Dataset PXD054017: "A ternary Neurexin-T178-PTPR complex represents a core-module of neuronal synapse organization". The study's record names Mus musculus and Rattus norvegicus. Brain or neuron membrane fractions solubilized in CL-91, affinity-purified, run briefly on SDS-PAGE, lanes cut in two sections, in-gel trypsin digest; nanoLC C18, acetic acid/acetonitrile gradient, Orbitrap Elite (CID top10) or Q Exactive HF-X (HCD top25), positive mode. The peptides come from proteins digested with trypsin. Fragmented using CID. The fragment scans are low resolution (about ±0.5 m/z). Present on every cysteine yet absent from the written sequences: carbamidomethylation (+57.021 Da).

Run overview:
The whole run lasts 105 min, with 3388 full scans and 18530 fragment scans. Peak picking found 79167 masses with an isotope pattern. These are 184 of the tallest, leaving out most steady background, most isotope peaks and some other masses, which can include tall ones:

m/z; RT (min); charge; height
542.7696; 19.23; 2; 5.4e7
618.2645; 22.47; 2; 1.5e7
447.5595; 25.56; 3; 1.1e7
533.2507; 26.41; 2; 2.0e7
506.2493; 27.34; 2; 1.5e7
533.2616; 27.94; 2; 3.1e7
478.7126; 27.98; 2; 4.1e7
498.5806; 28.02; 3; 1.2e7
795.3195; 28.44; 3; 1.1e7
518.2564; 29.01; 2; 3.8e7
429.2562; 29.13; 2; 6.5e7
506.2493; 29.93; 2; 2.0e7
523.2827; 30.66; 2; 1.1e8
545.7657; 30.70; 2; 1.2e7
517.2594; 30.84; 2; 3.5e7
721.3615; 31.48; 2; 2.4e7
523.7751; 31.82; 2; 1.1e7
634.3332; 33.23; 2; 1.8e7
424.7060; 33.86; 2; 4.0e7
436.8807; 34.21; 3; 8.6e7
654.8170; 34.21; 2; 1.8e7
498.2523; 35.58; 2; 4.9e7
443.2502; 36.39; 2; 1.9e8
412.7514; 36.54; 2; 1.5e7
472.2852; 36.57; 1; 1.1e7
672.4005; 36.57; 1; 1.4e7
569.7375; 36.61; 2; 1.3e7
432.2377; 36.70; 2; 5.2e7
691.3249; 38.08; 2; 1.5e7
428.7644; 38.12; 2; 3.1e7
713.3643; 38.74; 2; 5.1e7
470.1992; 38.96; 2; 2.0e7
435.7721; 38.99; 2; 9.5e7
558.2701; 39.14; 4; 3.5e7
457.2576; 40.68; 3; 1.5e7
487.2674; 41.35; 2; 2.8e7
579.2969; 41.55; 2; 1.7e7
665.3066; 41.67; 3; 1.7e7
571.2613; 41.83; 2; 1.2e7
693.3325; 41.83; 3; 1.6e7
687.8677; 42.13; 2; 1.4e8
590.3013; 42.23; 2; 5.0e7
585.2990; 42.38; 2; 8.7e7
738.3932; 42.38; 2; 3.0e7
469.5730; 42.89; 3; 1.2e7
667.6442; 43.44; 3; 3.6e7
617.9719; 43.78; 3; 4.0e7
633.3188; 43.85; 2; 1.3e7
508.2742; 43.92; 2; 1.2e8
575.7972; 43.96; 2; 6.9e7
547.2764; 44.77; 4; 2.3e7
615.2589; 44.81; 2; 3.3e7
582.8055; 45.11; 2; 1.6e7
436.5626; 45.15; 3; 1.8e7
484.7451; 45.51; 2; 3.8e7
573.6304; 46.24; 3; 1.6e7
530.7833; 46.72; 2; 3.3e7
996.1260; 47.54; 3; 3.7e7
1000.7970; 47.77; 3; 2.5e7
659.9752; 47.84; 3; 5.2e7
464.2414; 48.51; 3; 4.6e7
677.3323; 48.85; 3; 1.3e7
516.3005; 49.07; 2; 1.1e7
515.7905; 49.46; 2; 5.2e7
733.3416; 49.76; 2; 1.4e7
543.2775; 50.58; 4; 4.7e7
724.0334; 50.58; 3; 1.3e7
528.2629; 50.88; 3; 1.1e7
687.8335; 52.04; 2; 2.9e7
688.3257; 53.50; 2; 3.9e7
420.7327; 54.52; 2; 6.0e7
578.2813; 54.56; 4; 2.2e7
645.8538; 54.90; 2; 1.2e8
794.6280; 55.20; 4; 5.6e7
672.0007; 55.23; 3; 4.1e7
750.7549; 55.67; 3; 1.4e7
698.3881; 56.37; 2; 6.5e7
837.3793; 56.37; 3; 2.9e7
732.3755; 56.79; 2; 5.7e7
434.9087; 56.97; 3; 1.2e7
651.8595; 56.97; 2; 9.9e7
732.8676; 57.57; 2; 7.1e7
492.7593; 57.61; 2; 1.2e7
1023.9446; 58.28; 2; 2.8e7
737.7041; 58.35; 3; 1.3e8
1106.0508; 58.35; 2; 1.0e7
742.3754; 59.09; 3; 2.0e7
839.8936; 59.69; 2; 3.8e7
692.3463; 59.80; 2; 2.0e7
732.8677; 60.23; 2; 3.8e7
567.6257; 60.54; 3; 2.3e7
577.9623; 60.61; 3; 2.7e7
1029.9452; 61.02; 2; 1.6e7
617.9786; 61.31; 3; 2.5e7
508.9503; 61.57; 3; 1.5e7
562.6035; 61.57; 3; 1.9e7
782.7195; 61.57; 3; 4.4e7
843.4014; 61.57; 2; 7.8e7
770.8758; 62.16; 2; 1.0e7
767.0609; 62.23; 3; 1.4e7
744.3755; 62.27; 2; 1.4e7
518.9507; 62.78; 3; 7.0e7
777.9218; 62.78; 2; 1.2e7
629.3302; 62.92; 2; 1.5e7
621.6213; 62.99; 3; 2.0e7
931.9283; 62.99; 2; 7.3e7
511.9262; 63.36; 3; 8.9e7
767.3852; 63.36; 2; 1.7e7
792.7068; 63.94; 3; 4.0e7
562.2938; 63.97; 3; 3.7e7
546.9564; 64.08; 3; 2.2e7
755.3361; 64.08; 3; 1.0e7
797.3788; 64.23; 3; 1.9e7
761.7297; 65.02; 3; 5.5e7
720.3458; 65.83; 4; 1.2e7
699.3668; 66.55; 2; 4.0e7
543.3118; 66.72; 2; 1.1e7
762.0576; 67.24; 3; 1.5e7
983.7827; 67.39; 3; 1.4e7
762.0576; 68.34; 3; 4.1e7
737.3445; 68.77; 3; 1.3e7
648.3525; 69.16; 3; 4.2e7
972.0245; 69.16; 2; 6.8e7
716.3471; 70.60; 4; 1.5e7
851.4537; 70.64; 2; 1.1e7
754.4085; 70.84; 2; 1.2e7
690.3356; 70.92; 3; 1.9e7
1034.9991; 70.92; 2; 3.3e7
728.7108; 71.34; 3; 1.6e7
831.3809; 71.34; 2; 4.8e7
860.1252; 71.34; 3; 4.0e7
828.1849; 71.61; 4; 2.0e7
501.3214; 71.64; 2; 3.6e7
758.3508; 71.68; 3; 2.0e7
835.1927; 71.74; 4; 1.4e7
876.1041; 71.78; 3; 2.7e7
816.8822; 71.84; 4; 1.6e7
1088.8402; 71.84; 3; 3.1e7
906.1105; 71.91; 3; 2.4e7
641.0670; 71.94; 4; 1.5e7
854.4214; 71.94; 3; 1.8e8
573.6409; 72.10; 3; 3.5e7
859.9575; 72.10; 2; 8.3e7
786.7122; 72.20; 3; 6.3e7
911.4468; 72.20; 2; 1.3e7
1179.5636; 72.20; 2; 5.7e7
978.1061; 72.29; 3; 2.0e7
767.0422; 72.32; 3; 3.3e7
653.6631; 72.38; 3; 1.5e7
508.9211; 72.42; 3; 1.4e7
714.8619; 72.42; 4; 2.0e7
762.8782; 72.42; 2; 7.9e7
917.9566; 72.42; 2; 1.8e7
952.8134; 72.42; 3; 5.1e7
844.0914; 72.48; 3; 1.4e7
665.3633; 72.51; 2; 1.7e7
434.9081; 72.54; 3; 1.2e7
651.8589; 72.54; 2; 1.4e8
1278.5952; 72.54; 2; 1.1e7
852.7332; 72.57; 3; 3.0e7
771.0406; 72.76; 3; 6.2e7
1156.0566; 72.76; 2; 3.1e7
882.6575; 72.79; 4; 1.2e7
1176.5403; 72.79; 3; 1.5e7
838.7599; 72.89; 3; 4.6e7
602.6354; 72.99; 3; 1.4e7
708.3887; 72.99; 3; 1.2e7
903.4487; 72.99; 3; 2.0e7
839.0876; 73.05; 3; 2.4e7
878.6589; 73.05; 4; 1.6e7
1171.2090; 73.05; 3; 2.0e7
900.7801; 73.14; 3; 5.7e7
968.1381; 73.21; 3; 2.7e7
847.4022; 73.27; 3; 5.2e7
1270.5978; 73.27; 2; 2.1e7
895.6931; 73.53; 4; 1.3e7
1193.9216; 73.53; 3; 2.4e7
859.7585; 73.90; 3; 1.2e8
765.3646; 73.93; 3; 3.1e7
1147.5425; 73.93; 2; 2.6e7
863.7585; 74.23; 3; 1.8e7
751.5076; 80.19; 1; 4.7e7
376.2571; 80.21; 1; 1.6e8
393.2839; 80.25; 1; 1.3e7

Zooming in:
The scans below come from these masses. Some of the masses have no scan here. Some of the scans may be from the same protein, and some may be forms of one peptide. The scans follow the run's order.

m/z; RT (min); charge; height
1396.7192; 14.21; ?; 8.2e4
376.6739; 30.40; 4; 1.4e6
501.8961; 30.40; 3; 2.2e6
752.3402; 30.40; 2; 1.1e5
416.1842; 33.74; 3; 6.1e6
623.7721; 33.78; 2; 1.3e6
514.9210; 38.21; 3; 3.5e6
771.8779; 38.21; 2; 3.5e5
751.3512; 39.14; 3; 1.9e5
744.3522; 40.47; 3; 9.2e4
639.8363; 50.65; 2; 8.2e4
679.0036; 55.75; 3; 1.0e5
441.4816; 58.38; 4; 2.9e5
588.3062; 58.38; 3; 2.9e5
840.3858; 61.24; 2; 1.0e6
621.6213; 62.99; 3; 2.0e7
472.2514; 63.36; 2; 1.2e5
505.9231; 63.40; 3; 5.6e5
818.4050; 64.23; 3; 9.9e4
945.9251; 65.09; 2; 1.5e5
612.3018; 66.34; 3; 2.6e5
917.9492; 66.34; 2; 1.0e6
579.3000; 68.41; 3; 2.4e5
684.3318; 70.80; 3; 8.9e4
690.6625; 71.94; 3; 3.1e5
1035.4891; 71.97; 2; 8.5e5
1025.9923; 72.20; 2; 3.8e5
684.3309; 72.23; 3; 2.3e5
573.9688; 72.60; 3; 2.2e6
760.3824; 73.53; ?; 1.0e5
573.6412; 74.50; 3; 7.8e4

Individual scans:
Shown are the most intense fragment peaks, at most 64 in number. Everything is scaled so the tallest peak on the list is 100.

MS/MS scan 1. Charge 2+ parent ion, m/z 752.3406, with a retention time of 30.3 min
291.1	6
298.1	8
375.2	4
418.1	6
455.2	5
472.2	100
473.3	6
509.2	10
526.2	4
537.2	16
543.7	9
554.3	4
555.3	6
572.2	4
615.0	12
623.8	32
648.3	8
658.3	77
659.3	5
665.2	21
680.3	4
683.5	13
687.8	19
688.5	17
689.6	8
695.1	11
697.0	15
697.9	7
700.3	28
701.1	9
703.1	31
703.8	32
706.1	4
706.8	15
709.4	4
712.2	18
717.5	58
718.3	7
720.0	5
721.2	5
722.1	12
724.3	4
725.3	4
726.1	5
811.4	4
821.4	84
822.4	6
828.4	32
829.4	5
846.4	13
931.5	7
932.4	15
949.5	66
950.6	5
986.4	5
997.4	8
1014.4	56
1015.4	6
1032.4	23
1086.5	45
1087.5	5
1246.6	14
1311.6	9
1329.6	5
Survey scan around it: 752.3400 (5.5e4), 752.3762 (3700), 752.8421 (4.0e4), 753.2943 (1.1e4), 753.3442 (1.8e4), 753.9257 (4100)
What each peak is: 472.2 [y4], 821.4 [y6], 658.3 [y5], 949.5 [y7], 1014.4 [b7-H2O], 1086.5 [y8], 623.8 [y9 2+], 828.4 [b6-H2O], 1032.4 [b7], 665.2 [b5-H2O or b10 2+], 687.8 [y10 2+], 537.2 [b4-H2O], 932.4 [y7-NH3], 1246.6 [y9], 846.4 [b6], 543.7 [y8 2+], 1311.6 [b10-H2O], 931.5 [y7-H2O], 555.3 [b4], 473.3 [y4 isotope], 822.4 [y6 isotope], 418.1 [b3], 1329.6 [b10], 1087.5 [y8 isotope], 659.3 [y5 isotope], 950.6 [y7 isotope], 455.2 [y4-NH3], 375.2 [y3]
Suggested sequence: EKCHQYWPAER
Certainty: 99%

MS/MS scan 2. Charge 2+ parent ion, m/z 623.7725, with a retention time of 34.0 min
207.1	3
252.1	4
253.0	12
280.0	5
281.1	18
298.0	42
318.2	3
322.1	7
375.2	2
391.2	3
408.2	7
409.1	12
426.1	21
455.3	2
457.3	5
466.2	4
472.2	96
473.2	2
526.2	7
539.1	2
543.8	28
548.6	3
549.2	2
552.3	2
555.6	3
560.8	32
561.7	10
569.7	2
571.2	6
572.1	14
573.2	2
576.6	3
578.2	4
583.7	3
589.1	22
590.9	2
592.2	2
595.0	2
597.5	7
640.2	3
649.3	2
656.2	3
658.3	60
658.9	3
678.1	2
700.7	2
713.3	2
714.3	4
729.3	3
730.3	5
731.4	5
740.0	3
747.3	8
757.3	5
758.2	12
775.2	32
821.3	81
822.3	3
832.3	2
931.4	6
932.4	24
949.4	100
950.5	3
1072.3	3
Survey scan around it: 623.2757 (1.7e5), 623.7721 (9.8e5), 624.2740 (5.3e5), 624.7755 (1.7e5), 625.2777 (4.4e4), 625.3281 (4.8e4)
Compared with scan 1, the neutral mass is about 257.14 Da lighter. Recurring here: scan 1's y3, y4, y5, y6, y7 and y8 2+. Shifted by that mass: scan 1's b4 to 298.0 (b2 here), b6 to 589.1 (b4 here), b7 to 775.2 (b5 here), b10 to 1072.3 (b8 here).
What each peak is: 949.4 [y7], 472.2 [y4], 821.3 [y6], 658.3 [y5], 298.0 [b2], 775.2 [b5], 543.8 [y8 2+], 932.4 [y7-NH3], 589.1 [b4], 426.1 [b3], 281.1 [b2-NH3], 572.1 [b4-NH3], 409.1 [b3-NH3], 758.2 [b5-NH3], 747.3 [a5], 408.2 [b3-H2O], 571.2 [b4-H2O], 931.4 [y7-H2O], 280.0 [b2-H2O], 757.3 [b5-H2O], 950.5 [y7 isotope], 640.2 [y5-H2O], 822.3 [y6 isotope], 1072.3 [b8], 473.2 [y4 isotope], 573.2 [b4-NH3 isotope], 455.3 [y4-NH3], 375.2 [y3]
Suggested sequence: CHQYWPAER
Certainty: 99%

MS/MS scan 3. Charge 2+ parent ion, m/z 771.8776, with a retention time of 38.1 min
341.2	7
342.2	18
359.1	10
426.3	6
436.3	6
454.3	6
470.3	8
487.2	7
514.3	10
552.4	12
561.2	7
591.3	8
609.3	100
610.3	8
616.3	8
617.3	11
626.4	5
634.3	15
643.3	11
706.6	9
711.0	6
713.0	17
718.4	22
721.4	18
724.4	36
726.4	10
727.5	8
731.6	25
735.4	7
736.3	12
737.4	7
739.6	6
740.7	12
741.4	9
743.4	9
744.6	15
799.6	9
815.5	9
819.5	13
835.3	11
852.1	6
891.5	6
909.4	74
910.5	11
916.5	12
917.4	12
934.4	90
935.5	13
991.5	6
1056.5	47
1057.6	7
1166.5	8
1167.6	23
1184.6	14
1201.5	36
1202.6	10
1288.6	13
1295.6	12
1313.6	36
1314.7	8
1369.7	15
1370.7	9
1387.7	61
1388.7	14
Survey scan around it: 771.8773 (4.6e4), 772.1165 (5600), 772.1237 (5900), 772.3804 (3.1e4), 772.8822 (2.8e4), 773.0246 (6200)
What each peak is: 609.3 [y6], 934.4 [b8], 909.4 [y9], 1387.7 [b13], 1056.5 [y10], 1201.5 [b11], 724.4 [y7], 1313.6 [y12], 1167.6 [y11-NH3], 342.2 [y3 or b3-NH3], 721.4 [y13 2+], 1369.7 [b13-H2O], 634.3 [b5], 1388.7 [b13 isotope], 1184.6 [y11], 935.5 [b8 isotope], 819.5 [b7], 1288.6 [b12], 1295.6 [y12-H2O], 917.4 [b8-NH3], 916.5 [b8-H2O], 552.4 [y5], 910.5 [y9 isotope], 617.3 [b5-NH3], 359.1 [b3], 1202.6 [b11 isotope], 1370.7 [b13-H2O isotope], 610.3 [y6 isotope], 591.3 [y6-H2O], 470.3 [b4-NH3], 1314.7 [y12 isotope], 616.3 [b5-H2O], 487.2 [b4], 1057.6 [y10 isotope], 341.2 [b3-H2O], 891.5 [y9-H2O], 991.5 [b9]
Suggested sequence: TKEQFGQDGPISVH
Certainty: 99%

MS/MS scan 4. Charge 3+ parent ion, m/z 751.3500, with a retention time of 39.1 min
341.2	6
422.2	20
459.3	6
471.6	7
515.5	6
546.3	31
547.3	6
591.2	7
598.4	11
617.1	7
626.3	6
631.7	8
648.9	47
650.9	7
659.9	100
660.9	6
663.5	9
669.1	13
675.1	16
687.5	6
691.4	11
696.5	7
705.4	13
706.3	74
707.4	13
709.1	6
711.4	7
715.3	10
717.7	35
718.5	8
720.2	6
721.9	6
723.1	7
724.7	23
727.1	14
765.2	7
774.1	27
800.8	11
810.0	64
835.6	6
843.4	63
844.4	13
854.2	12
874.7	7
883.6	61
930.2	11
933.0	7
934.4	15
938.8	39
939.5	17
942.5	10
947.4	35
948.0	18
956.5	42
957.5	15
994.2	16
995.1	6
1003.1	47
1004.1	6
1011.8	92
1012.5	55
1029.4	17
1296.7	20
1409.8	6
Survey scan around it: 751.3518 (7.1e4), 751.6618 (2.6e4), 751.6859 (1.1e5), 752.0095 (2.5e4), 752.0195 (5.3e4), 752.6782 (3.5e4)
What each peak is: 1011.8 [y19 2+], 706.3 [y7], 810.0 [y16 2+], 843.4 [y8], 883.6 [y17 2+], 648.9 [y13 2+], 956.5 [b8], 717.7 [y14 2+ or y20 3+], 947.4 [y18 2+], 546.3 [y6], 774.1 [b14 2+], 1296.7 [y13], 422.2 [y8 2+], 1029.4 [y10], 675.1 [y19 3+], 957.5 [b8 isotope], 844.4 [y8 isotope], 707.4 [y7 isotope], 705.4 [b13 2+], 854.2 [b15 2+], 691.4 [b6], 942.5 [y9], 933.0 [b17 2+], 696.5 [b13-H2O 2+], 459.3 [y5], 547.3 [y6 isotope], 341.2 [b3-H2O], 1409.8 [b13]
Suggested sequence: TKEQFGQDGPISVHCSAGVGR + a sodium ion in place of a proton (+21.982 Da) (site open)
Certainty: 90%

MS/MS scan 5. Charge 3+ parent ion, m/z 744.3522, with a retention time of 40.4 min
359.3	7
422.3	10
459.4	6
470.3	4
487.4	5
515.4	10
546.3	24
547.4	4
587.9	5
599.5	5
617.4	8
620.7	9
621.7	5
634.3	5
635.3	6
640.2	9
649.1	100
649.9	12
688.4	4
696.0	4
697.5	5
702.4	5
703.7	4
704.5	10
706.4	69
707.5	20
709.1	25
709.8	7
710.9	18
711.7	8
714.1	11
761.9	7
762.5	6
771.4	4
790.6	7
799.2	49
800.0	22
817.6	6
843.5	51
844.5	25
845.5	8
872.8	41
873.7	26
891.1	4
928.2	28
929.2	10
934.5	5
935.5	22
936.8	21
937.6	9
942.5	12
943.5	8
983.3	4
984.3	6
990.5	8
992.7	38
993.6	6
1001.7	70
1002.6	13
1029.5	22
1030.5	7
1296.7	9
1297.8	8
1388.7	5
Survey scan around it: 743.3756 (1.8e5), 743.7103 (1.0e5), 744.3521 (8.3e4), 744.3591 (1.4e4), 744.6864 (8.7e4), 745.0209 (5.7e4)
Compared with scan 4, the neutral mass is about 20.99 Da lighter. Recurring here: scan 4's y6, y7, y8, y8 2+, y9, y10, y13 and y13 2+. Shifted by that mass, divided by the ion's charge: scan 4's b8 to 935.5, b13 to 1388.7, y16 2+ to 799.2, y17 2+ to 872.8, y19 2+ to 1001.7.
What each peak is: 649.1 [y13 2+], 1001.7 [y19 2+], 706.4 [y7], 843.5 [y8], 799.2 [y16 2+], 872.8 [y17 2+], 992.7 [y19-H2O 2+ or b9], 928.2 [y18-H2O 2+], 844.5 [y8 isotope], 546.3 [y6], 1029.5 [y10], 935.5 [b8], 707.5 [y7 isotope], 710.9 [y20 3+], 942.5 [y9], 515.4 [y10 2+], 422.3 [y8 2+], 1296.7 [y13], 620.7 [y12 2+], 943.5 [y9 isotope], 1297.8 [y13 isotope], 617.4 [b5-NH3], 1030.5 [y10 isotope], 359.3 [b3], 790.6 [y16-H2O 2+], 459.4 [y5], 1388.7 [b13], 487.4 [b4], 634.3 [b5], 697.5 [y14-H2O 2+], 547.4 [y6 isotope], 688.4 [y7-H2O], 470.3 [b4-NH3]
Suggested sequence: TKEQFGQ[Deamidated]DGPISVHCSAGVGR
Certainty: 80%
Competing matches: TKEQ[Deamidated]FGQDGPISVHCSAGVGR, probability 10%
Positional isomers that this scan does not fully resolve.

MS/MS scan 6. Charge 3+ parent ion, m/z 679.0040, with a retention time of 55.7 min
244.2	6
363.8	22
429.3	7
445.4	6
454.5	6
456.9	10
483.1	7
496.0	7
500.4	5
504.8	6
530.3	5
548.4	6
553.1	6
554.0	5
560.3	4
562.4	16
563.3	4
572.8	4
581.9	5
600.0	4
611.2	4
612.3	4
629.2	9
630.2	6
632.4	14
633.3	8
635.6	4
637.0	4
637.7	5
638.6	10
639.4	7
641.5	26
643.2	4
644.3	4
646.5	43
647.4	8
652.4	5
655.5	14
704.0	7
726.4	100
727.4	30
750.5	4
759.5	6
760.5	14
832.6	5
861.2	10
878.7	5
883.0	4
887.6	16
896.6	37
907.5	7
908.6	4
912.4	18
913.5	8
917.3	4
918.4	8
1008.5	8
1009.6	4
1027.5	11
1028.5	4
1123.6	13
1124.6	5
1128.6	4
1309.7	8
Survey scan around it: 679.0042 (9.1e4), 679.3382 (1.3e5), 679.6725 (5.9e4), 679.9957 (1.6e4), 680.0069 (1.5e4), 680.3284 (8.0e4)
What each peak is: 726.4 [y7], 646.5 [b10-H2O 2+], 896.6 [b15 2+], 727.4 [y7 isotope], 363.8 [y7 2+], 912.4 [y8], 887.6 [b15-H2O 2+], 562.4 [b9 2+], 632.4 [b5], 760.5 [b6], 655.5 [b10 2+], 1123.6 [b9], 1027.5 [y9], 456.9 [y8 2+], 638.6 [y11 2+], 861.2 [b14 2+], 629.2 [y6 or y11-H2O 2+], 913.5 [y8 isotope], 1008.5 [b8], 918.4 [y15 2+], 1309.7 [b10], 704.0 [b11 2+], 907.5 [b7], 244.2 [y2], 504.8 [b8 2+], 832.6 [b13 2+], 1124.6 [b9 isotope], 500.4 [y5], 1028.5 [y9 isotope], 1009.6 [b8 isotope], 1128.6 [y10], 908.6 [b7 isotope]
Suggested sequence: TVRQFQFTDWPEQGAPK
Certainty: 99%

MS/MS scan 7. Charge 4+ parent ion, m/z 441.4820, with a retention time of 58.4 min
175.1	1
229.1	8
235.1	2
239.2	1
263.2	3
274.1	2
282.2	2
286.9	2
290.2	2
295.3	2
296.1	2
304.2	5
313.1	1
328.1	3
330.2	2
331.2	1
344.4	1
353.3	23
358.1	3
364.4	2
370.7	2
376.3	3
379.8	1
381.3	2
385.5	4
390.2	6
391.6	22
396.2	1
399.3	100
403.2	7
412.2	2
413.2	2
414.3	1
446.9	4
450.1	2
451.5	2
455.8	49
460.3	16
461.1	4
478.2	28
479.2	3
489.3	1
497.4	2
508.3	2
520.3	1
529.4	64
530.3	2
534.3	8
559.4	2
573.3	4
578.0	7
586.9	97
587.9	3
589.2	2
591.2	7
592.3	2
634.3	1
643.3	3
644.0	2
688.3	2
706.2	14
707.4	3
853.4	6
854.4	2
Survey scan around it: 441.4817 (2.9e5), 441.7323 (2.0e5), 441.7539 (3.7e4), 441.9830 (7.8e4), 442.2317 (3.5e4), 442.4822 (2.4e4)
What each peak is: 399.3 [y7 2+], 586.9 [y10 2+], 529.4 [y9 2+], 455.8 [y8 2+], 478.2 [b5], 353.3 [y9 3+], 391.6 [y10 3+], 460.3 [b5-H2O], 706.2 [b7], 591.2 [b6], 853.4 [b8], 573.3 [b6-H2O], 461.1 [b5-H2O isotope], 479.2 [b5 isotope], 643.3 [y11 2+], 358.1 [y3-H2O], 376.3 [y3], 707.4 [b7 isotope], 854.4 [b8 isotope], 592.3 [b6 isotope]
Suggested sequence: SGEGFIDFIGQVHKTK
Certainty: 99%

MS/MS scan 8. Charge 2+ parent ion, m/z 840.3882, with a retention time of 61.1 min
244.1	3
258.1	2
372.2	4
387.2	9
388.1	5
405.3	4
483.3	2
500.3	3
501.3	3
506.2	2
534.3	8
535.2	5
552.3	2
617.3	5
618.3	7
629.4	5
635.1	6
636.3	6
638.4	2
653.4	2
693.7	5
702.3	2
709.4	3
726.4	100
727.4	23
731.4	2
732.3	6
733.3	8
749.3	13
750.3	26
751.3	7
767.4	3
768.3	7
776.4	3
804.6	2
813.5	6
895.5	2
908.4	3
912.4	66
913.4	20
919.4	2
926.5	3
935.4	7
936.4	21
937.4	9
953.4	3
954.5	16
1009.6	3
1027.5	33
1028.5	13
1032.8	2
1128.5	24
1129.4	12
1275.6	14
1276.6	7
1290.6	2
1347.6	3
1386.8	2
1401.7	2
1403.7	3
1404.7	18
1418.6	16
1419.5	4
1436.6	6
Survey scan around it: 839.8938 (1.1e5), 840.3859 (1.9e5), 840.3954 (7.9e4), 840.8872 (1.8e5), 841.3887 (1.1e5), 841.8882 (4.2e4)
Relative to scan 6, the neutral mass is about 355.23 Da lighter. Recurring here: that scan's y2, y5, y7, y8, y9, y10 and y11 2+. Moved by the same mass: that scan's b7 to 552.3 (b4 here), b9 to 768.3 (b6 here), b10 to 954.5 (b7 here).
What each peak is: 726.4 [y7], 912.4 [y8], 1027.5 [y9], 750.3 [b6-H2O], 1128.5 [y10], 727.4 [y7 isotope], 936.4 [b7-H2O], 913.4 [y8 isotope], 1404.7 [y12], 1418.6 [b12-H2O], 954.5 [b7], 1275.6 [y11], 1028.5 [y9 isotope], 1129.4 [y10 isotope], 387.2 [b3-H2O], 534.3 [b4-H2O], 1276.6 [y11 isotope], 768.3 [b6], 636.3 [b5-NH3], 1436.6 [b12], 629.4 [y6], 372.2 [y4], 500.3 [y5], 776.4 [y13 2+], 709.4 [y7-NH3], 1009.6 [y9-H2O], 1347.6 [b11-H2O], 244.1 [y2], 552.3 [b4], 1386.8 [y12-H2O], 638.4 [y11 2+], 258.1 [b2-H2O], 483.3 [y5-NH3], 1290.6 [b10-H2O], 895.5 [y8-NH3]
Suggested sequence: QFQ[Deamidated]FTDWPEQGAPK
Certainty: 70%
Competing matches: Q[Deamidated]FQFTDWPEQGAPK, probability 25%
Positional isomers that this scan does not fully resolve.

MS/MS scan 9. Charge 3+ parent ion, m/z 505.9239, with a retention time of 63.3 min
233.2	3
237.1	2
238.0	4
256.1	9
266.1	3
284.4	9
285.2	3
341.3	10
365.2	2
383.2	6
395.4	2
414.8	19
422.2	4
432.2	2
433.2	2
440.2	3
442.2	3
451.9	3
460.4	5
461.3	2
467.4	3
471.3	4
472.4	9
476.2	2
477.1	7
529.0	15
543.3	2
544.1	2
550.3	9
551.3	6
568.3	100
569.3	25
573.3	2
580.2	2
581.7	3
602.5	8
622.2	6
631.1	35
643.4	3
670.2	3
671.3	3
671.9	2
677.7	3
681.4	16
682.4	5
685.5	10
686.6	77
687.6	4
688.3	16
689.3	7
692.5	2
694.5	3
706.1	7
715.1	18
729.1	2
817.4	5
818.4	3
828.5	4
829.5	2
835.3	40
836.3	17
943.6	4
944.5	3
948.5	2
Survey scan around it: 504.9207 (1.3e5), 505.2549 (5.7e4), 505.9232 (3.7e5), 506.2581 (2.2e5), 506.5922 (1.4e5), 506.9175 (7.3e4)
What each peak is: 568.3 [y5], 686.6 [y12 2+], 835.3 [b8], 631.1 [y11 2+], 569.3 [y5 isotope], 414.8 [y7 2+], 715.1 [y13 2+], 836.3 [b8 isotope], 681.4 [y6], 688.3 [b7], 529.0 [y9 2+], 341.3 [y6 2+], 685.5 [b13 2+], 472.4 [y8 2+], 550.3 [y5-H2O], 256.1 [b3], 602.5 [y10 2+], 689.3 [b7 isotope], 383.2 [y3], 682.4 [y6 isotope], 238.0 [b3-H2O], 828.5 [y7], 943.6 [y8], 266.1 [y2-H2O], 944.5 [y8 isotope], 442.2 [b5-H2O], 573.3 [b6], 829.5 [y7 isotope]
Suggested sequence: SGE[Dehydrated]GFIDFIGQVHK
Certainty: 85%
Competing matches: none of these, probability 15%

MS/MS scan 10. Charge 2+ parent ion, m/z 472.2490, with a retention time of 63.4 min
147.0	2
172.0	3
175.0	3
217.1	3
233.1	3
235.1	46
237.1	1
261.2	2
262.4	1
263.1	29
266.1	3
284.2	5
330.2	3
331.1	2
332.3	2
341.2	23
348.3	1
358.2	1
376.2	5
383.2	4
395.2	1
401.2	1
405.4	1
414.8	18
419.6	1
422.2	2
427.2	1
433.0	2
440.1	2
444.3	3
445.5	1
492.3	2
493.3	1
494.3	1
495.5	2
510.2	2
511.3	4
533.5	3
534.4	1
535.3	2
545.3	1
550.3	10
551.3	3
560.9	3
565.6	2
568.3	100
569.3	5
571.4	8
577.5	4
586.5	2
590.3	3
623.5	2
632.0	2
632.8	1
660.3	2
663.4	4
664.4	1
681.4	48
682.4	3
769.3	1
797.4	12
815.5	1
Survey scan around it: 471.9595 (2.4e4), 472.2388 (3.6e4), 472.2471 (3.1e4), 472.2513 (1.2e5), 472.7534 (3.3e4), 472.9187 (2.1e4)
Relative to scan 9, this peptide measures about 572.27 Da lighter. Shared peaks include that scan's y3, y5, y6, y6 2+ and y7 2+. Moved by the same mass: scan 9's b8 to 263.1 (b2 here).
What each peak is: 568.3 [y5], 681.4 [y6], 235.1 [a2], 263.1 [b2], 341.2 [y6 2+], 414.8 [y7 2+], 797.4 [b7], 550.3 [y5-H2O], 569.3 [y5 isotope], 376.2 [b3], 284.2 [y2], 663.4 [y6-H2O], 511.3 [y4], 383.2 [y3], 682.4 [y6 isotope], 266.1 [y2-H2O], 660.3 [b6], 147.0 [y1]
Suggested sequence: DFIGQVHK
Certainty: 90%

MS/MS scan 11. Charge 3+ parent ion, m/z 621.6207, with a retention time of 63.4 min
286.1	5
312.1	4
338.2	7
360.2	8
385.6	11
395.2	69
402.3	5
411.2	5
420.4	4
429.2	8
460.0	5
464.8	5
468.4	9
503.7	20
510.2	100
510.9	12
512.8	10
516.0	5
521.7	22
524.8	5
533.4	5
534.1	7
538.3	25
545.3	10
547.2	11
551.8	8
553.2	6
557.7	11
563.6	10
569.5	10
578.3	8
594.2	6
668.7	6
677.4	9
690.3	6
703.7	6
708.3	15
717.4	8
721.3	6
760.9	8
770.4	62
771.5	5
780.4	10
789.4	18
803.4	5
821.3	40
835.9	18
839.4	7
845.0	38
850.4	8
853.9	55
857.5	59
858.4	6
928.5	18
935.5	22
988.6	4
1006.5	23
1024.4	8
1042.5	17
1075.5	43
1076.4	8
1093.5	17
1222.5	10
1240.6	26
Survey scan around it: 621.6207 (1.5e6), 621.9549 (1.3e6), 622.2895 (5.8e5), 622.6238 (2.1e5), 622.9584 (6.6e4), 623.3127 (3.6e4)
What each peak is: 510.2 [y4], 395.2 [y3], 770.4 [y6], 857.5 [y7], 853.9 [y15 2+], 821.3 [b8], 845.0 [b16 2+], 1240.6 [b12], 538.3 [b11-H2O 2+], 1006.5 [b10], 521.7 [y9 2+], 935.5 [b9], 503.7 [b10 2+], 789.4 [y14 2+], 835.9 [b16-H2O 2+], 928.5 [y8], 1042.5 [y9], 1093.5 [b11], 708.3 [b7], 547.2 [b11 2+], 1222.5 [b12-H2O], 545.3 [b6], 780.4 [y14-H2O 2+], 512.8 [y9-H2O 2+], 569.5 [y10-H2O 2+], 677.4 [b13 2+], 468.4 [b9 2+], 717.4 [y12 2+], 578.3 [y10 2+], 429.2 [y7 2+], 760.9 [y13 2+], 839.4 [y7-H2O], 338.2 [y2], 690.3 [b7-H2O], 858.4 [y7 isotope], 464.8 [y8 2+], 411.2 [b8 2+], 803.4 [b8-H2O], 771.5 [y6 isotope], 286.1 [b3], 312.1 [y5 2+]
Suggested sequence: GVEGSDYINASFIDGYR
Certainty: 50%
Competing matches: GVEGSDYINASFLDGYR, probability 50%
I/L variants: identical fragment masses.

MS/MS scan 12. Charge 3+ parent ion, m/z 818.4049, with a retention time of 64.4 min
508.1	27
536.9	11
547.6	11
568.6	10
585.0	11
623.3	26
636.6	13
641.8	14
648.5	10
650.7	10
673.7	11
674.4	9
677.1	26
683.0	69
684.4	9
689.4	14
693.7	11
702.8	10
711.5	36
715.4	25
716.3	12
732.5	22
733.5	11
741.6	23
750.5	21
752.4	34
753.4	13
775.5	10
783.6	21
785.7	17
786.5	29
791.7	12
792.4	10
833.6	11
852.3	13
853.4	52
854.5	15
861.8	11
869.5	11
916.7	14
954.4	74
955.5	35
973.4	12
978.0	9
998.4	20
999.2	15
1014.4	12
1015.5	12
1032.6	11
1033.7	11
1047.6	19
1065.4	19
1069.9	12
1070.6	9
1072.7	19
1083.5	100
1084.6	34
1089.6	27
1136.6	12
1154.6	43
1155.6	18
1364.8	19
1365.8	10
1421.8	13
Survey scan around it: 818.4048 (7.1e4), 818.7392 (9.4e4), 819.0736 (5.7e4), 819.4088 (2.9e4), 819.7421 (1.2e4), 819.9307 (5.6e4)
What each peak is: 1083.5 [y8], 954.4 [y7], 683.0 [y11 2+], 853.4 [y6], 1154.6 [y9], 711.5 [y12 2+], 955.5 [y7 isotope], 1084.6 [y8 isotope], 752.4 [y5], 786.5 [b7-NH3], 1089.6 [b10], 623.3 [y4], 715.4 [b6-NH3], 741.6 [b14-H2O 2+], 732.5 [b6], 750.5 [b14 2+], 1364.8 [y11], 1065.4 [y8-H2O], 1155.6 [y9 isotope], 854.5 [y6 isotope], 753.4 [y5 isotope], 1421.8 [y12], 716.3 [b6-NH3 isotope], 973.4 [b18 2+], 1032.6 [b9], 733.5 [b6 isotope], 650.7 [b12 2+], 1365.8 [y11 isotope], 775.5 [y13 2+ or a7]
Suggested sequence: QQKAYIATQGPLAETTEDFWR
Certainty: 99%

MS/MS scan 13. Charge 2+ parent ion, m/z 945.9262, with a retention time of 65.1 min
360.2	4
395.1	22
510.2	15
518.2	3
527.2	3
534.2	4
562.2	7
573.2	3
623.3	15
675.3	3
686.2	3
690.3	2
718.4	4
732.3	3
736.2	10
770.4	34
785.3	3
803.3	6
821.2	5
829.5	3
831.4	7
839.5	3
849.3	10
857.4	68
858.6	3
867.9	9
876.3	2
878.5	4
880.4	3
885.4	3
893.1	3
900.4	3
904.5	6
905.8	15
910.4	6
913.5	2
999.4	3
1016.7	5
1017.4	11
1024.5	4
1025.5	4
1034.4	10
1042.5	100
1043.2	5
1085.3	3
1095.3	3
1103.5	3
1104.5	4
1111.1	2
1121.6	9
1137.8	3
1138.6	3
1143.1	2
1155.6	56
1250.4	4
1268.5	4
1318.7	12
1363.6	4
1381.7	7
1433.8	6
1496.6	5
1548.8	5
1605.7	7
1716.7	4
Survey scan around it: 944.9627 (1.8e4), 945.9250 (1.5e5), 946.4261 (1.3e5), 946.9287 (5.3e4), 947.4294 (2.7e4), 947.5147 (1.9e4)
What each peak is: 1042.5 [y9], 857.4 [y7], 1155.6 [y10], 770.4 [y6], 395.1 [y3], 623.3 [y5], 510.2 [y4], 1318.7 [y11], 1017.4 [b10-NH3], 849.3 [b8], 1034.4 [b10], 736.2 [b7], 867.9 [y15 2+], 1121.6 [b11], 1605.7 [y14], 831.4 [b8-H2O], 1381.7 [b13], 910.4 [y8-H2O], 803.3 [y14 2+], 1433.8 [y12], 1496.6 [b14], 1548.8 [y13], 1268.5 [b12], 1716.7 [b16], 1363.6 [b13-H2O], 718.4 [b7-H2O], 1025.5 [y9-NH3], 1104.5 [b11-NH3], 1024.5 [y9-H2O], 1138.6 [y10-NH3], 839.5 [y7-H2O], 1103.5 [b11-H2O], 858.6 [y7 isotope], 573.2 [b6]
Suggested sequence: GVEGS[Formyl]DYINASFIDGYR
Certainty: 45%
Competing matches: GVEGS[Formyl]DYINASFLDGYR, probability 45%
I/L variants: identical fragment masses.

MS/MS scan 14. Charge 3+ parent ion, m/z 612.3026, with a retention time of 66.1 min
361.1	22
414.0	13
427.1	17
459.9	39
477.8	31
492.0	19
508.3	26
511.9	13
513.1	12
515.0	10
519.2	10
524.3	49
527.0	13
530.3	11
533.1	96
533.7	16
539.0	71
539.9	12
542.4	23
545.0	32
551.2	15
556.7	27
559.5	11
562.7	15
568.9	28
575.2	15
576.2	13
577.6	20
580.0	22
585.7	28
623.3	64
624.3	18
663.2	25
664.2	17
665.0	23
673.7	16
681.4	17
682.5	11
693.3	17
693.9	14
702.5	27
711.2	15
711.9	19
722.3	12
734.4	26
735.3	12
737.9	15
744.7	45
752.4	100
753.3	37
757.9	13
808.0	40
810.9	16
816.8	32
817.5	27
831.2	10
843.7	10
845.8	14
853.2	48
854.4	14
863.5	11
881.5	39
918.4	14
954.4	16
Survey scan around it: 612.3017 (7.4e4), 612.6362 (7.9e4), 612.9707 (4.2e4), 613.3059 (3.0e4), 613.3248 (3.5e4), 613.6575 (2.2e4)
Compared with scan 12, this peptide measures about 618.31 Da lighter. Recurring here: scan 12's y4, y6, y7 and y12 2+.
What each peak is: 752.4 [y5 or b8], 623.3 [y4], 853.2 [y6], 881.5 [b9], 477.8 [y7 2+], 508.3 [y3], 542.4 [b11 2+ or y8 2+], 361.1 [y2], 492.0 [b10 2+], 624.3 [y4 isotope], 681.4 [b7], 954.4 [y7], 737.9 [b14 2+], 551.2 [b6-NH3], 711.2 [y12 2+], 854.4 [y6 isotope]
Suggested sequence: IATQGPLAETTEDFWR
Certainty: 99%

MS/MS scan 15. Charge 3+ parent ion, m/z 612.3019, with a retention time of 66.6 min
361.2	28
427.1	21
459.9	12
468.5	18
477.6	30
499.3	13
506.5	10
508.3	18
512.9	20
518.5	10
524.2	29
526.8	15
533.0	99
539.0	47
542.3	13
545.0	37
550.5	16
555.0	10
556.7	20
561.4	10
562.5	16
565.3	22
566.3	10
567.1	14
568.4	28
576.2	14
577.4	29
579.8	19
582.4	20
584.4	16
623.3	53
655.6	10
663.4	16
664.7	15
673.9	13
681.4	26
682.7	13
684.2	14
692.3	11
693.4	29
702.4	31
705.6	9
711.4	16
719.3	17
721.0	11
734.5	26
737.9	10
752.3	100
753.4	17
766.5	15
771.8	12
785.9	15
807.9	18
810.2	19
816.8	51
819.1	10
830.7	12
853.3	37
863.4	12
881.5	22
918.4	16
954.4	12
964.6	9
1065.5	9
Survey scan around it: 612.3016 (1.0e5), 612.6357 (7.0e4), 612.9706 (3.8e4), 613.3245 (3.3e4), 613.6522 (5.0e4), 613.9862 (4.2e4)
The same precursor as scan 14. Recurring here: that scan's b9, b14 2+, y2, y3, y4, y6, y7 and y12 2+.
What each peak is: 752.3 [y5], 623.3 [y4], 853.3 [y6], 702.4 [y12-H2O 2+], 361.2 [y2], 568.4 [b6], 681.4 [b7], 881.5 [b9], 508.3 [y3], 753.4 [y5 isotope], 711.4 [y12 2+], 663.4 [b7-H2O], 542.3 [y8 2+ or b11 2+], 954.4 [y7], 737.9 [b14 2+]
Suggested sequence: IATQGPLAETTEDFWR
Certainty: 99%

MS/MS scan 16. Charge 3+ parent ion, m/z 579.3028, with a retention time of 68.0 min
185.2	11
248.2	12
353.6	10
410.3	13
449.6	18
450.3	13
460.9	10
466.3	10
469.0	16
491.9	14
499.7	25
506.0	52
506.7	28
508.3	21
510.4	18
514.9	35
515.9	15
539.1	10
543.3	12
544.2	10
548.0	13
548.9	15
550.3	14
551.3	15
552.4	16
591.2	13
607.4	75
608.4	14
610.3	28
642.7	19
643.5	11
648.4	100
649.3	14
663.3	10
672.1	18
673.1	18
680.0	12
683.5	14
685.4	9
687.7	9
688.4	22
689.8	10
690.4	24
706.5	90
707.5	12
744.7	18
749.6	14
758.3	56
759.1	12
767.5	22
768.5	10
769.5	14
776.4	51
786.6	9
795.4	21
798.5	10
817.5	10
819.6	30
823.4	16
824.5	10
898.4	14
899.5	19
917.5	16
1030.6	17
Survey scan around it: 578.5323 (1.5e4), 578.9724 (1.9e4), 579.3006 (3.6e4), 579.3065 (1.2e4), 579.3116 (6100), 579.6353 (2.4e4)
What each peak is: 706.5 [y6], 607.4 [y5], 776.4 [y13 2+], 819.6 [y7], 688.4 [b12 2+ or y6-H2O], 508.3 [y4], 795.4 [b14 2+], 899.5 [b8-H2O], 1030.6 [b9], 917.5 [b8], 683.5 [y12 2+], 608.4 [y5 isotope], 410.3 [y7 2+], 248.2 [y2], 707.5 [y6 isotope], 185.2 [b2], 460.9 [y8 2+], 786.6 [b14-H2O 2+]
Suggested sequence: ALWENN[Deamidated]STIVVM[Oxidation]LTK
Certainty: 55%
Competing matches: ALWEN[Deamidated]NSTIVVM[Oxidation]LTK, probability 40%
Positional isomers that this scan does not fully resolve.

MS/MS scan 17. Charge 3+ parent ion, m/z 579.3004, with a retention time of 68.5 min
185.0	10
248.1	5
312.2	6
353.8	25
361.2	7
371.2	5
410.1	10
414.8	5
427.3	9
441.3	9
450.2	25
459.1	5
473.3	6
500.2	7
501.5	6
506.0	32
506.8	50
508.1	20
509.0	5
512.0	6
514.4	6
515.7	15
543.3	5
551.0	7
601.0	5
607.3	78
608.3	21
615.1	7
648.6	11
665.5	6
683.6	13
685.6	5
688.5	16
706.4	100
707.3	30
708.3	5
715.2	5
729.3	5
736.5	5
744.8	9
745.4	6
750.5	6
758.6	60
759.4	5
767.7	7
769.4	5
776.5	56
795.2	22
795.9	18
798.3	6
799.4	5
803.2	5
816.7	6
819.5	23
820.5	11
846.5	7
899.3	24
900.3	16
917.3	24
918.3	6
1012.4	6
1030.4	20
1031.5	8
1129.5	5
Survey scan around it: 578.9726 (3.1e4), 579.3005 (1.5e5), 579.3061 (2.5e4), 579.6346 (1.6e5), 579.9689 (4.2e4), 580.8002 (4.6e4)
What each peak is: 706.4 [y6], 607.3 [y5], 776.5 [y13 2+], 506.8 [b9-H2O 2+], 707.3 [y6 isotope], 353.8 [y6 2+], 450.2 [b8-H2O 2+], 899.3 [b8-H2O], 917.3 [b8], 819.5 [y7], 795.2 [b14 2+], 608.3 [y5 isotope], 508.1 [y4], 1030.4 [b9], 688.5 [b12 2+], 900.3 [b8-H2O isotope], 515.7 [b9 2+], 683.6 [y12 2+], 820.5 [y7 isotope], 410.1 [y7 2+], 185.0 [b2], 744.8 [b13 2+], 1031.5 [b9 isotope], 500.2 [b4], 361.2 [y3], 918.3 [b8 isotope], 1012.4 [b9-H2O], 798.3 [b7-H2O], 509.0 [y4 isotope], 371.2 [b3], 1129.5 [b10], 729.3 [b6], 248.1 [y2]
Suggested sequence: ALWEN[Deamidated]NSTIVVM[Oxidation]LTK
Certainty: 60%
Competing matches: ALWENN[Deamidated]STIVVM[Oxidation]LTK, probability 35%
Positional isomers that this scan does not fully resolve.

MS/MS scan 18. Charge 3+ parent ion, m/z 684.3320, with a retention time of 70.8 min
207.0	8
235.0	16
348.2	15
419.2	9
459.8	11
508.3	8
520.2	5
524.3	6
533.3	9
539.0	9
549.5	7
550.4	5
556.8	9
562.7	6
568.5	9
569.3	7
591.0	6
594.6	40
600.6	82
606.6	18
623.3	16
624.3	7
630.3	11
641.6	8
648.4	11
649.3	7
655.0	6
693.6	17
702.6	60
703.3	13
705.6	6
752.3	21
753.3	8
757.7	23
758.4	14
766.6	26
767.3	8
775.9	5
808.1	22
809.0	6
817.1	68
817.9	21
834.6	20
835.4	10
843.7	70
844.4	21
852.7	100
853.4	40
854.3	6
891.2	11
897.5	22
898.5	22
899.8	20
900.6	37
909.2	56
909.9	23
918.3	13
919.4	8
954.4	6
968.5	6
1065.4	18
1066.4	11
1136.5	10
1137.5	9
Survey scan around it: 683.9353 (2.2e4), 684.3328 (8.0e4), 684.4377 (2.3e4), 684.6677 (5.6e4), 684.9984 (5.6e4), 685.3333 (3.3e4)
Compared with scan 14, this peptide measures about 216.09 Da heavier. Recurring here: scan 14's y3, y4, y6 and y7.
What each peak is: 852.7 [y15 2+], 817.1 [y14 2+], 702.6 [y12 2+], 909.2 [y16 2+], 853.4 [y6], 766.6 [y13 2+], 897.5 [b9-H2O], 752.3 [y5], 1065.4 [y8], 623.3 [y4], 235.0 [b2], 348.2 [b3], 630.3 [b6-H2O], 1066.4 [y8 isotope], 648.4 [b6], 1136.5 [y9], 533.3 [y8 2+], 1137.5 [y9 isotope], 419.2 [b4], 207.0 [a2], 508.3 [y3], 753.3 [y5 isotope], 549.5 [b11 2+], 624.3 [y4 isotope], 854.3 [y6 isotope], 968.5 [b10-H2O], 954.4 [y7], 520.2 [b5]
Suggested sequence: AYIATQGPLAE[Dehydrated]TTEDFWR
Certainty: 50%
Competing matches: AYIATQGPLAET[Dehydrated]TEDFWR, probability 30%; none of these, probability 20%
Positional isomers that this scan does not fully resolve.

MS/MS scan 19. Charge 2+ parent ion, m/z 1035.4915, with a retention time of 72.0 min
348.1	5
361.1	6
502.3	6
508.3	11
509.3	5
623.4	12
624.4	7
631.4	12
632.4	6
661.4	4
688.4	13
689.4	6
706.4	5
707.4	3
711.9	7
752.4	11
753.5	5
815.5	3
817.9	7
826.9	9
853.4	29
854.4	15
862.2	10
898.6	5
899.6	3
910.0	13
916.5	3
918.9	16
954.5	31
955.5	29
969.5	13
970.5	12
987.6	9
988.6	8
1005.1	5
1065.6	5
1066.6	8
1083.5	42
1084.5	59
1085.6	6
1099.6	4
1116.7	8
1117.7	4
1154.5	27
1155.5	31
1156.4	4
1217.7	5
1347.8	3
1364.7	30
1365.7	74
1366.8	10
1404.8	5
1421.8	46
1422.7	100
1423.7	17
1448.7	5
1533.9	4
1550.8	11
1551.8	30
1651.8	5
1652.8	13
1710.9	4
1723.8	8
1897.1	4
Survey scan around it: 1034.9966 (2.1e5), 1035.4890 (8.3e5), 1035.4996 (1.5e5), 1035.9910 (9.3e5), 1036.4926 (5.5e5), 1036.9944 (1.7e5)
Relative to scan 14, the neutral mass is about 235.08 Da heavier. The peaks in common include that scan's y2, y3, y4, y6 and y7. Shifted by that mass: that scan's b7 to 916.5 (b9 here), b9 to 1116.7 (b11 here).
What each peak is: 1421.8 [y12], 1083.5 [y8], 954.5 [y7], 1364.7 [y11], 853.4 [y6], 1154.5 [y9], 918.9 [y16 2+], 854.4 [y6 isotope], 969.5 [b10-H2O], 688.4 [b7-H2O], 623.4 [y4], 631.4 [b6-H2O], 1550.8 [y13], 508.3 [y3], 752.4 [y5], 862.2 [y15 2+], 826.9 [y14 2+], 987.6 [b10], 1116.7 [b11], 1066.6 [y8-NH3], 502.3 [b5-H2O], 361.1 [y2], 753.5 [y5 isotope], 898.6 [b9-H2O], 706.4 [b7], 1404.8 [y12-NH3], 1651.8 [y14], 509.3 [y3 isotope], 348.1 [b3], 1217.7 [b12], 1065.6 [y8-H2O], 1117.7 [b11 isotope], 1099.6 [b11-NH3], 916.5 [b9], 1347.8 [y11-NH3]
Suggested sequence: AYIATQ[Deamidated]GPLAETTEDFWR
Certainty: 95%

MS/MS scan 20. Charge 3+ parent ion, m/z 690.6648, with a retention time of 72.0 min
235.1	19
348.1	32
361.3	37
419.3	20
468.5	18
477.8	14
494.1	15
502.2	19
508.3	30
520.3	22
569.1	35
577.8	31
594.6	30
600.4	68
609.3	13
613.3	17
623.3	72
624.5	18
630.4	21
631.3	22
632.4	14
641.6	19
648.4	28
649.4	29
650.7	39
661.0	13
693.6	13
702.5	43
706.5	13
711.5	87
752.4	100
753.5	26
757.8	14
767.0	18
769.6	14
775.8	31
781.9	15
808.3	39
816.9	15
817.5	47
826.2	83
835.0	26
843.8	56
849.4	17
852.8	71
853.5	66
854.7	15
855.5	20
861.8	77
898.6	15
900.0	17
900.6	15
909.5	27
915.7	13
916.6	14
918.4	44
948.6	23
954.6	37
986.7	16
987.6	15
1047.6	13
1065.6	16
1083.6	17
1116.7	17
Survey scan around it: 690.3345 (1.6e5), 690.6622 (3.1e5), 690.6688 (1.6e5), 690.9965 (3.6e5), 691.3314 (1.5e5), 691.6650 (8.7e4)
The same neutral mass as scan 19, at another charge and at about the same time. Shared peaks include that scan's y2, y3, y4, y5, y6, y7, y8 and y15 2+.
What each peak is: 752.4 [y5], 711.5 [y12 2+], 826.2 [y14 2+], 861.8 [y15 2+], 623.3 [y4], 600.4 [b12-H2O 2+], 853.5 [y6], 918.4 [y16 2+], 954.6 [y7], 361.3 [y2], 348.1 [b3], 577.8 [y9 2+], 775.8 [y13 2+], 508.3 [y3], 649.4 [b6], 753.5 [y5 isotope], 948.6 [b17 2+], 631.3 [b6-H2O], 520.3 [b5], 419.3 [b4], 855.5 [b16 2+], 235.1 [b2], 624.5 [y4 isotope], 1083.6 [y8], 1116.7 [b11], 1065.6 [y8-H2O], 898.6 [b9-H2O], 781.9 [b15 2+], 477.8 [y7 2+], 916.6 [b9], 609.3 [b12 2+], 706.5 [b7]
Suggested sequence: AYIATQ[Deamidated]GPLAETTEDFWR
Certainty: 98%

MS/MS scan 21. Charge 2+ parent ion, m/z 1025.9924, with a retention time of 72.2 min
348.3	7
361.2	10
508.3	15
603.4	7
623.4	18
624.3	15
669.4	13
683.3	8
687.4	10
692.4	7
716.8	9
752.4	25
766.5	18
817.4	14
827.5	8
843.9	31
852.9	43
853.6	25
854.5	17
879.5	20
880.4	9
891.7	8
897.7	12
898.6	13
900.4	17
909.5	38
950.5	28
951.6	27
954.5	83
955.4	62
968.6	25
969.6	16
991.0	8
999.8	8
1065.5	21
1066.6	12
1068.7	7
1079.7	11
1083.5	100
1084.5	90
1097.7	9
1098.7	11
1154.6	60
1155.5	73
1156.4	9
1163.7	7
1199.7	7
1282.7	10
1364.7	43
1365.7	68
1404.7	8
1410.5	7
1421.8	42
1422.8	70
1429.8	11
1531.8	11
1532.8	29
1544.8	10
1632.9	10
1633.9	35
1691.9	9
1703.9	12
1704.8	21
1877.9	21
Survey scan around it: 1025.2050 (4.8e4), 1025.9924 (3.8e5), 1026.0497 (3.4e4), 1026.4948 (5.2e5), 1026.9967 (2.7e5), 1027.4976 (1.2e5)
Compared with scan 19, the neutral mass is about 19.00 Da lighter. Shared peaks include scan 19's y4, y5, y6, y7, y8, y9, y11 and y12. Shifted by that mass: that scan's b7 to 687.4, b10 to 968.6, b11 to 1097.7, y14 to 1632.9.
What each peak is: 1083.5 [y8], 954.5 [y7], 955.4 [y7 isotope], 1154.6 [y9], 1364.7 [y11], 1421.8 [y12], 1532.8 [y13-NH3], 950.5 [b10-H2O], 853.6 [y6], 968.6 [b10], 752.4 [y5], 1065.5 [y8-H2O], 879.5 [b9-H2O], 766.5 [b8-H2O or y13-H2O 2+], 623.4 [y4], 854.5 [y6 isotope], 969.6 [b10 isotope], 508.3 [y3], 669.4 [b7-H2O], 1703.9 [y15], 1066.6 [y8-H2O isotope], 1079.7 [b11-H2O], 1531.8 [y13-H2O], 361.2 [y2], 1632.9 [y14], 687.4 [b7], 1282.7 [b13-NH3], 1097.7 [b11], 880.4 [b9-H2O isotope], 1404.7 [y12-NH3], 683.3 [y11 2+], 348.3 [b3]
Suggested sequence: AYIAT[Dehydrated]QGPLAETTEDFWR
Certainty: 85%
Competing matches: none of these, probability 15%

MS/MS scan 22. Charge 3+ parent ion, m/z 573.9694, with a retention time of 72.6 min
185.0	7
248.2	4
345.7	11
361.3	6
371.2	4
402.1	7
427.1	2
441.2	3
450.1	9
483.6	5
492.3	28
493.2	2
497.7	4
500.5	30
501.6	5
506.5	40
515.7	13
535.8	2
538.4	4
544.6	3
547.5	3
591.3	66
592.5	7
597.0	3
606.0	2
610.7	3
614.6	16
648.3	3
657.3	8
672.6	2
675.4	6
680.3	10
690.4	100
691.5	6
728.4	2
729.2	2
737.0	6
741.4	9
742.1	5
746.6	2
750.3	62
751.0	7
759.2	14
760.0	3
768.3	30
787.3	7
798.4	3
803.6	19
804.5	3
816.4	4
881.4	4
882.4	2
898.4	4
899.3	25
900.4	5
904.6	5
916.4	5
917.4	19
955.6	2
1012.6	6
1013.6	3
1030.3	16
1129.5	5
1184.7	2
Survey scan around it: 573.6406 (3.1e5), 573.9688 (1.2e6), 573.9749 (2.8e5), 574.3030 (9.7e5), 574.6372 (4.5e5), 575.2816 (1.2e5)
What each peak is: 690.4 [y6], 591.3 [y5], 506.5 [b9-H2O 2+], 768.3 [y13 2+], 492.3 [y4], 899.3 [b8-H2O], 803.6 [y7], 917.4 [b8], 614.6 [b11 2+], 515.7 [b9 2+], 345.7 [y6 2+], 680.3 [b12 2+], 450.1 [b8-H2O 2+], 185.0 [b2], 361.3 [y3], 691.5 [y6 isotope], 737.0 [b13 2+], 675.4 [y12 2+], 904.6 [y8], 1129.5 [b10], 900.4 [b8-H2O isotope], 248.2 [y2], 371.2 [b3], 798.4 [b7-H2O], 804.5 [y7 isotope], 493.2 [y4 isotope]
Suggested sequence: ALWEN[Deamidated]NSTIVVMLTK
Certainty: 75%
Competing matches: ALWENN[Deamidated]STIVVMLTK, probability 20%
Positional isomers that this scan does not fully resolve.

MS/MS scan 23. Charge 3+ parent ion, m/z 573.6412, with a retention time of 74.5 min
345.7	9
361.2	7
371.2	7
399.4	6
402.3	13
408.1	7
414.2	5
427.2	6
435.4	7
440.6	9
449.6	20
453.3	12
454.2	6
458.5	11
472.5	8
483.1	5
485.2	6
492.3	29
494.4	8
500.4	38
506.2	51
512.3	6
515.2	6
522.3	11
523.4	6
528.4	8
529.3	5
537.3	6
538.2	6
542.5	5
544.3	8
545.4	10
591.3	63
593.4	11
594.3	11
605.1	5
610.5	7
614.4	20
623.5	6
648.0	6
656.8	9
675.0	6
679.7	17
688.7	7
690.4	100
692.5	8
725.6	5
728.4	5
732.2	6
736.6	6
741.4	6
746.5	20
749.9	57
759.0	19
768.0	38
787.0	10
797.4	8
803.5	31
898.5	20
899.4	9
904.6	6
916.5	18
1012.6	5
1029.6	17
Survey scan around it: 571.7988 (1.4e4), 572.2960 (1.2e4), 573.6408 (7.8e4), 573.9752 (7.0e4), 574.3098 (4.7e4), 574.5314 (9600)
What each peak is: 690.4 [y6], 591.3 [y5], 506.2 [b9-H2O 2+], 500.4 [b4], 768.0 [y13 2+], 803.5 [y7], 492.3 [y4], 614.4 [b5 or b11 2+], 759.0 [y13-H2O 2+], 916.5 [b8], 1029.6 [b9], 679.7 [b12 2+], 402.3 [y7 2+], 453.3 [y8 2+], 787.0 [b14 2+], 345.7 [y6 2+], 544.3 [y10-H2O 2+], 797.4 [b7-H2O], 610.5 [y11 2+], 361.2 [y3], 371.2 [b3], 675.0 [y12 2+], 515.2 [b9 2+], 904.6 [y8], 728.4 [b6]
Suggested sequence: ALWENNSTIVVMLTK
Certainty: 99%

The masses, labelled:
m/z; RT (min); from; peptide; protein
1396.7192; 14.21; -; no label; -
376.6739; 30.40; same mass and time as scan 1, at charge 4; EKCHQYWPAER; Ptprs (or a close relative)
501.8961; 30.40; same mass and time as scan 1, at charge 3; EKCHQYWPAER; Ptprs (or a close relative)
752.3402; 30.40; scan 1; EKCHQYWPAER; Ptprs (or a close relative)
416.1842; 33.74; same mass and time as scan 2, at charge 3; CHQYWPAER; Ptprs (or a close relative)
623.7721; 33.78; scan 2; CHQYWPAER; Ptprs (or a close relative)
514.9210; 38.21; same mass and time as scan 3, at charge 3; TKEQFGQDGPISVH; Ptprs (or a close relative)
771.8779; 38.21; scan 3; TKEQFGQDGPISVH; Ptprs (or a close relative)
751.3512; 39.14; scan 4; TKEQFGQDGPISVHCSAGVGR, carrying a sodium ion in place of a proton (+21.982 Da) at an undetermined site; Ptprs (or a close relative)
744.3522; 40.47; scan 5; TKEQFGQ[Deamidated]DGPISVHCSAGVGR (site uncertain); Ptprs (or a close relative)
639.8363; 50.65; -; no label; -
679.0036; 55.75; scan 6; TVRQFQFTDWPEQGAPK; Ptprs
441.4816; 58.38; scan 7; SGEGFIDFIGQVHKTK; Ptprs (or a close relative)
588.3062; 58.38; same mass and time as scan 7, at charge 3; SGEGFIDFIGQVHKTK; Ptprs (or a close relative)
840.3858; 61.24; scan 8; QFQ[Deamidated]FTDWPEQGAPK (site uncertain); Ptprs
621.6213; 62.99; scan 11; GVEGSDYINASFIDGYR (I or L uncertain); Ptprs (or a close relative)
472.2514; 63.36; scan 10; DFIGQVHK; Ptprs (or a close relative)
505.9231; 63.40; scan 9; SGE[Dehydrated]GFIDFIGQVHK; Ptprs (or a close relative)
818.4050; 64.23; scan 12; QQKAYIATQGPLAETTEDFWR; Ptprs (or a close relative)
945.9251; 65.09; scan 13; GVEGS[Formyl]DYINASFIDGYR (I or L uncertain); Ptprs (or a close relative)
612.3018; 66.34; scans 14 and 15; IATQGPLAETTEDFWR; Ptprs (or a close relative)
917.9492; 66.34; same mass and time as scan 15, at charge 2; IATQGPLAETTEDFWR; Ptprs (or a close relative)
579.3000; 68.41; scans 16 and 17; ALWEN[Deamidated]NSTIVVM[Oxidation]LTK (site uncertain); Ptprs
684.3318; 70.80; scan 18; AYIATQGPLAE[Dehydrated]TTEDFWR (site uncertain); Ptprs (or a close relative)
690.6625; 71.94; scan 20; AYIATQ[Deamidated]GPLAETTEDFWR; Ptprs (or a close relative)
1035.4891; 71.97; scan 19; AYIATQ[Deamidated]GPLAETTEDFWR; Ptprs (or a close relative)
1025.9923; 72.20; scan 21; AYIAT[Dehydrated]QGPLAETTEDFWR; Ptprs (or a close relative)
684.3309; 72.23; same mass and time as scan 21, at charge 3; AYIAT[Dehydrated]QGPLAETTEDFWR; Ptprs (or a close relative)
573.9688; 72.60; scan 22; ALWEN[Deamidated]NSTIVVMLTK (site uncertain); Ptprs
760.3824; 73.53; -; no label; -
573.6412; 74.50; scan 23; ALWENNSTIVVMLTK; Ptprs

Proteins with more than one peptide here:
- Scans 1, 2, 3, 4, 5, 6, 7, 8, 9, 10, 11, 12, 13, 14, 15, 16, 17, 18, 19, 20, 21, 22 and 23: 14 peptides of Receptor-type tyrosine-protein phosphatase S (Ptprs, B0V2N1, Mus musculus). These scans cover residues 1688-1740, 1747-1757 and 1794-1845 of its 1907 residues. 11 of the peptides could also come from a close relative.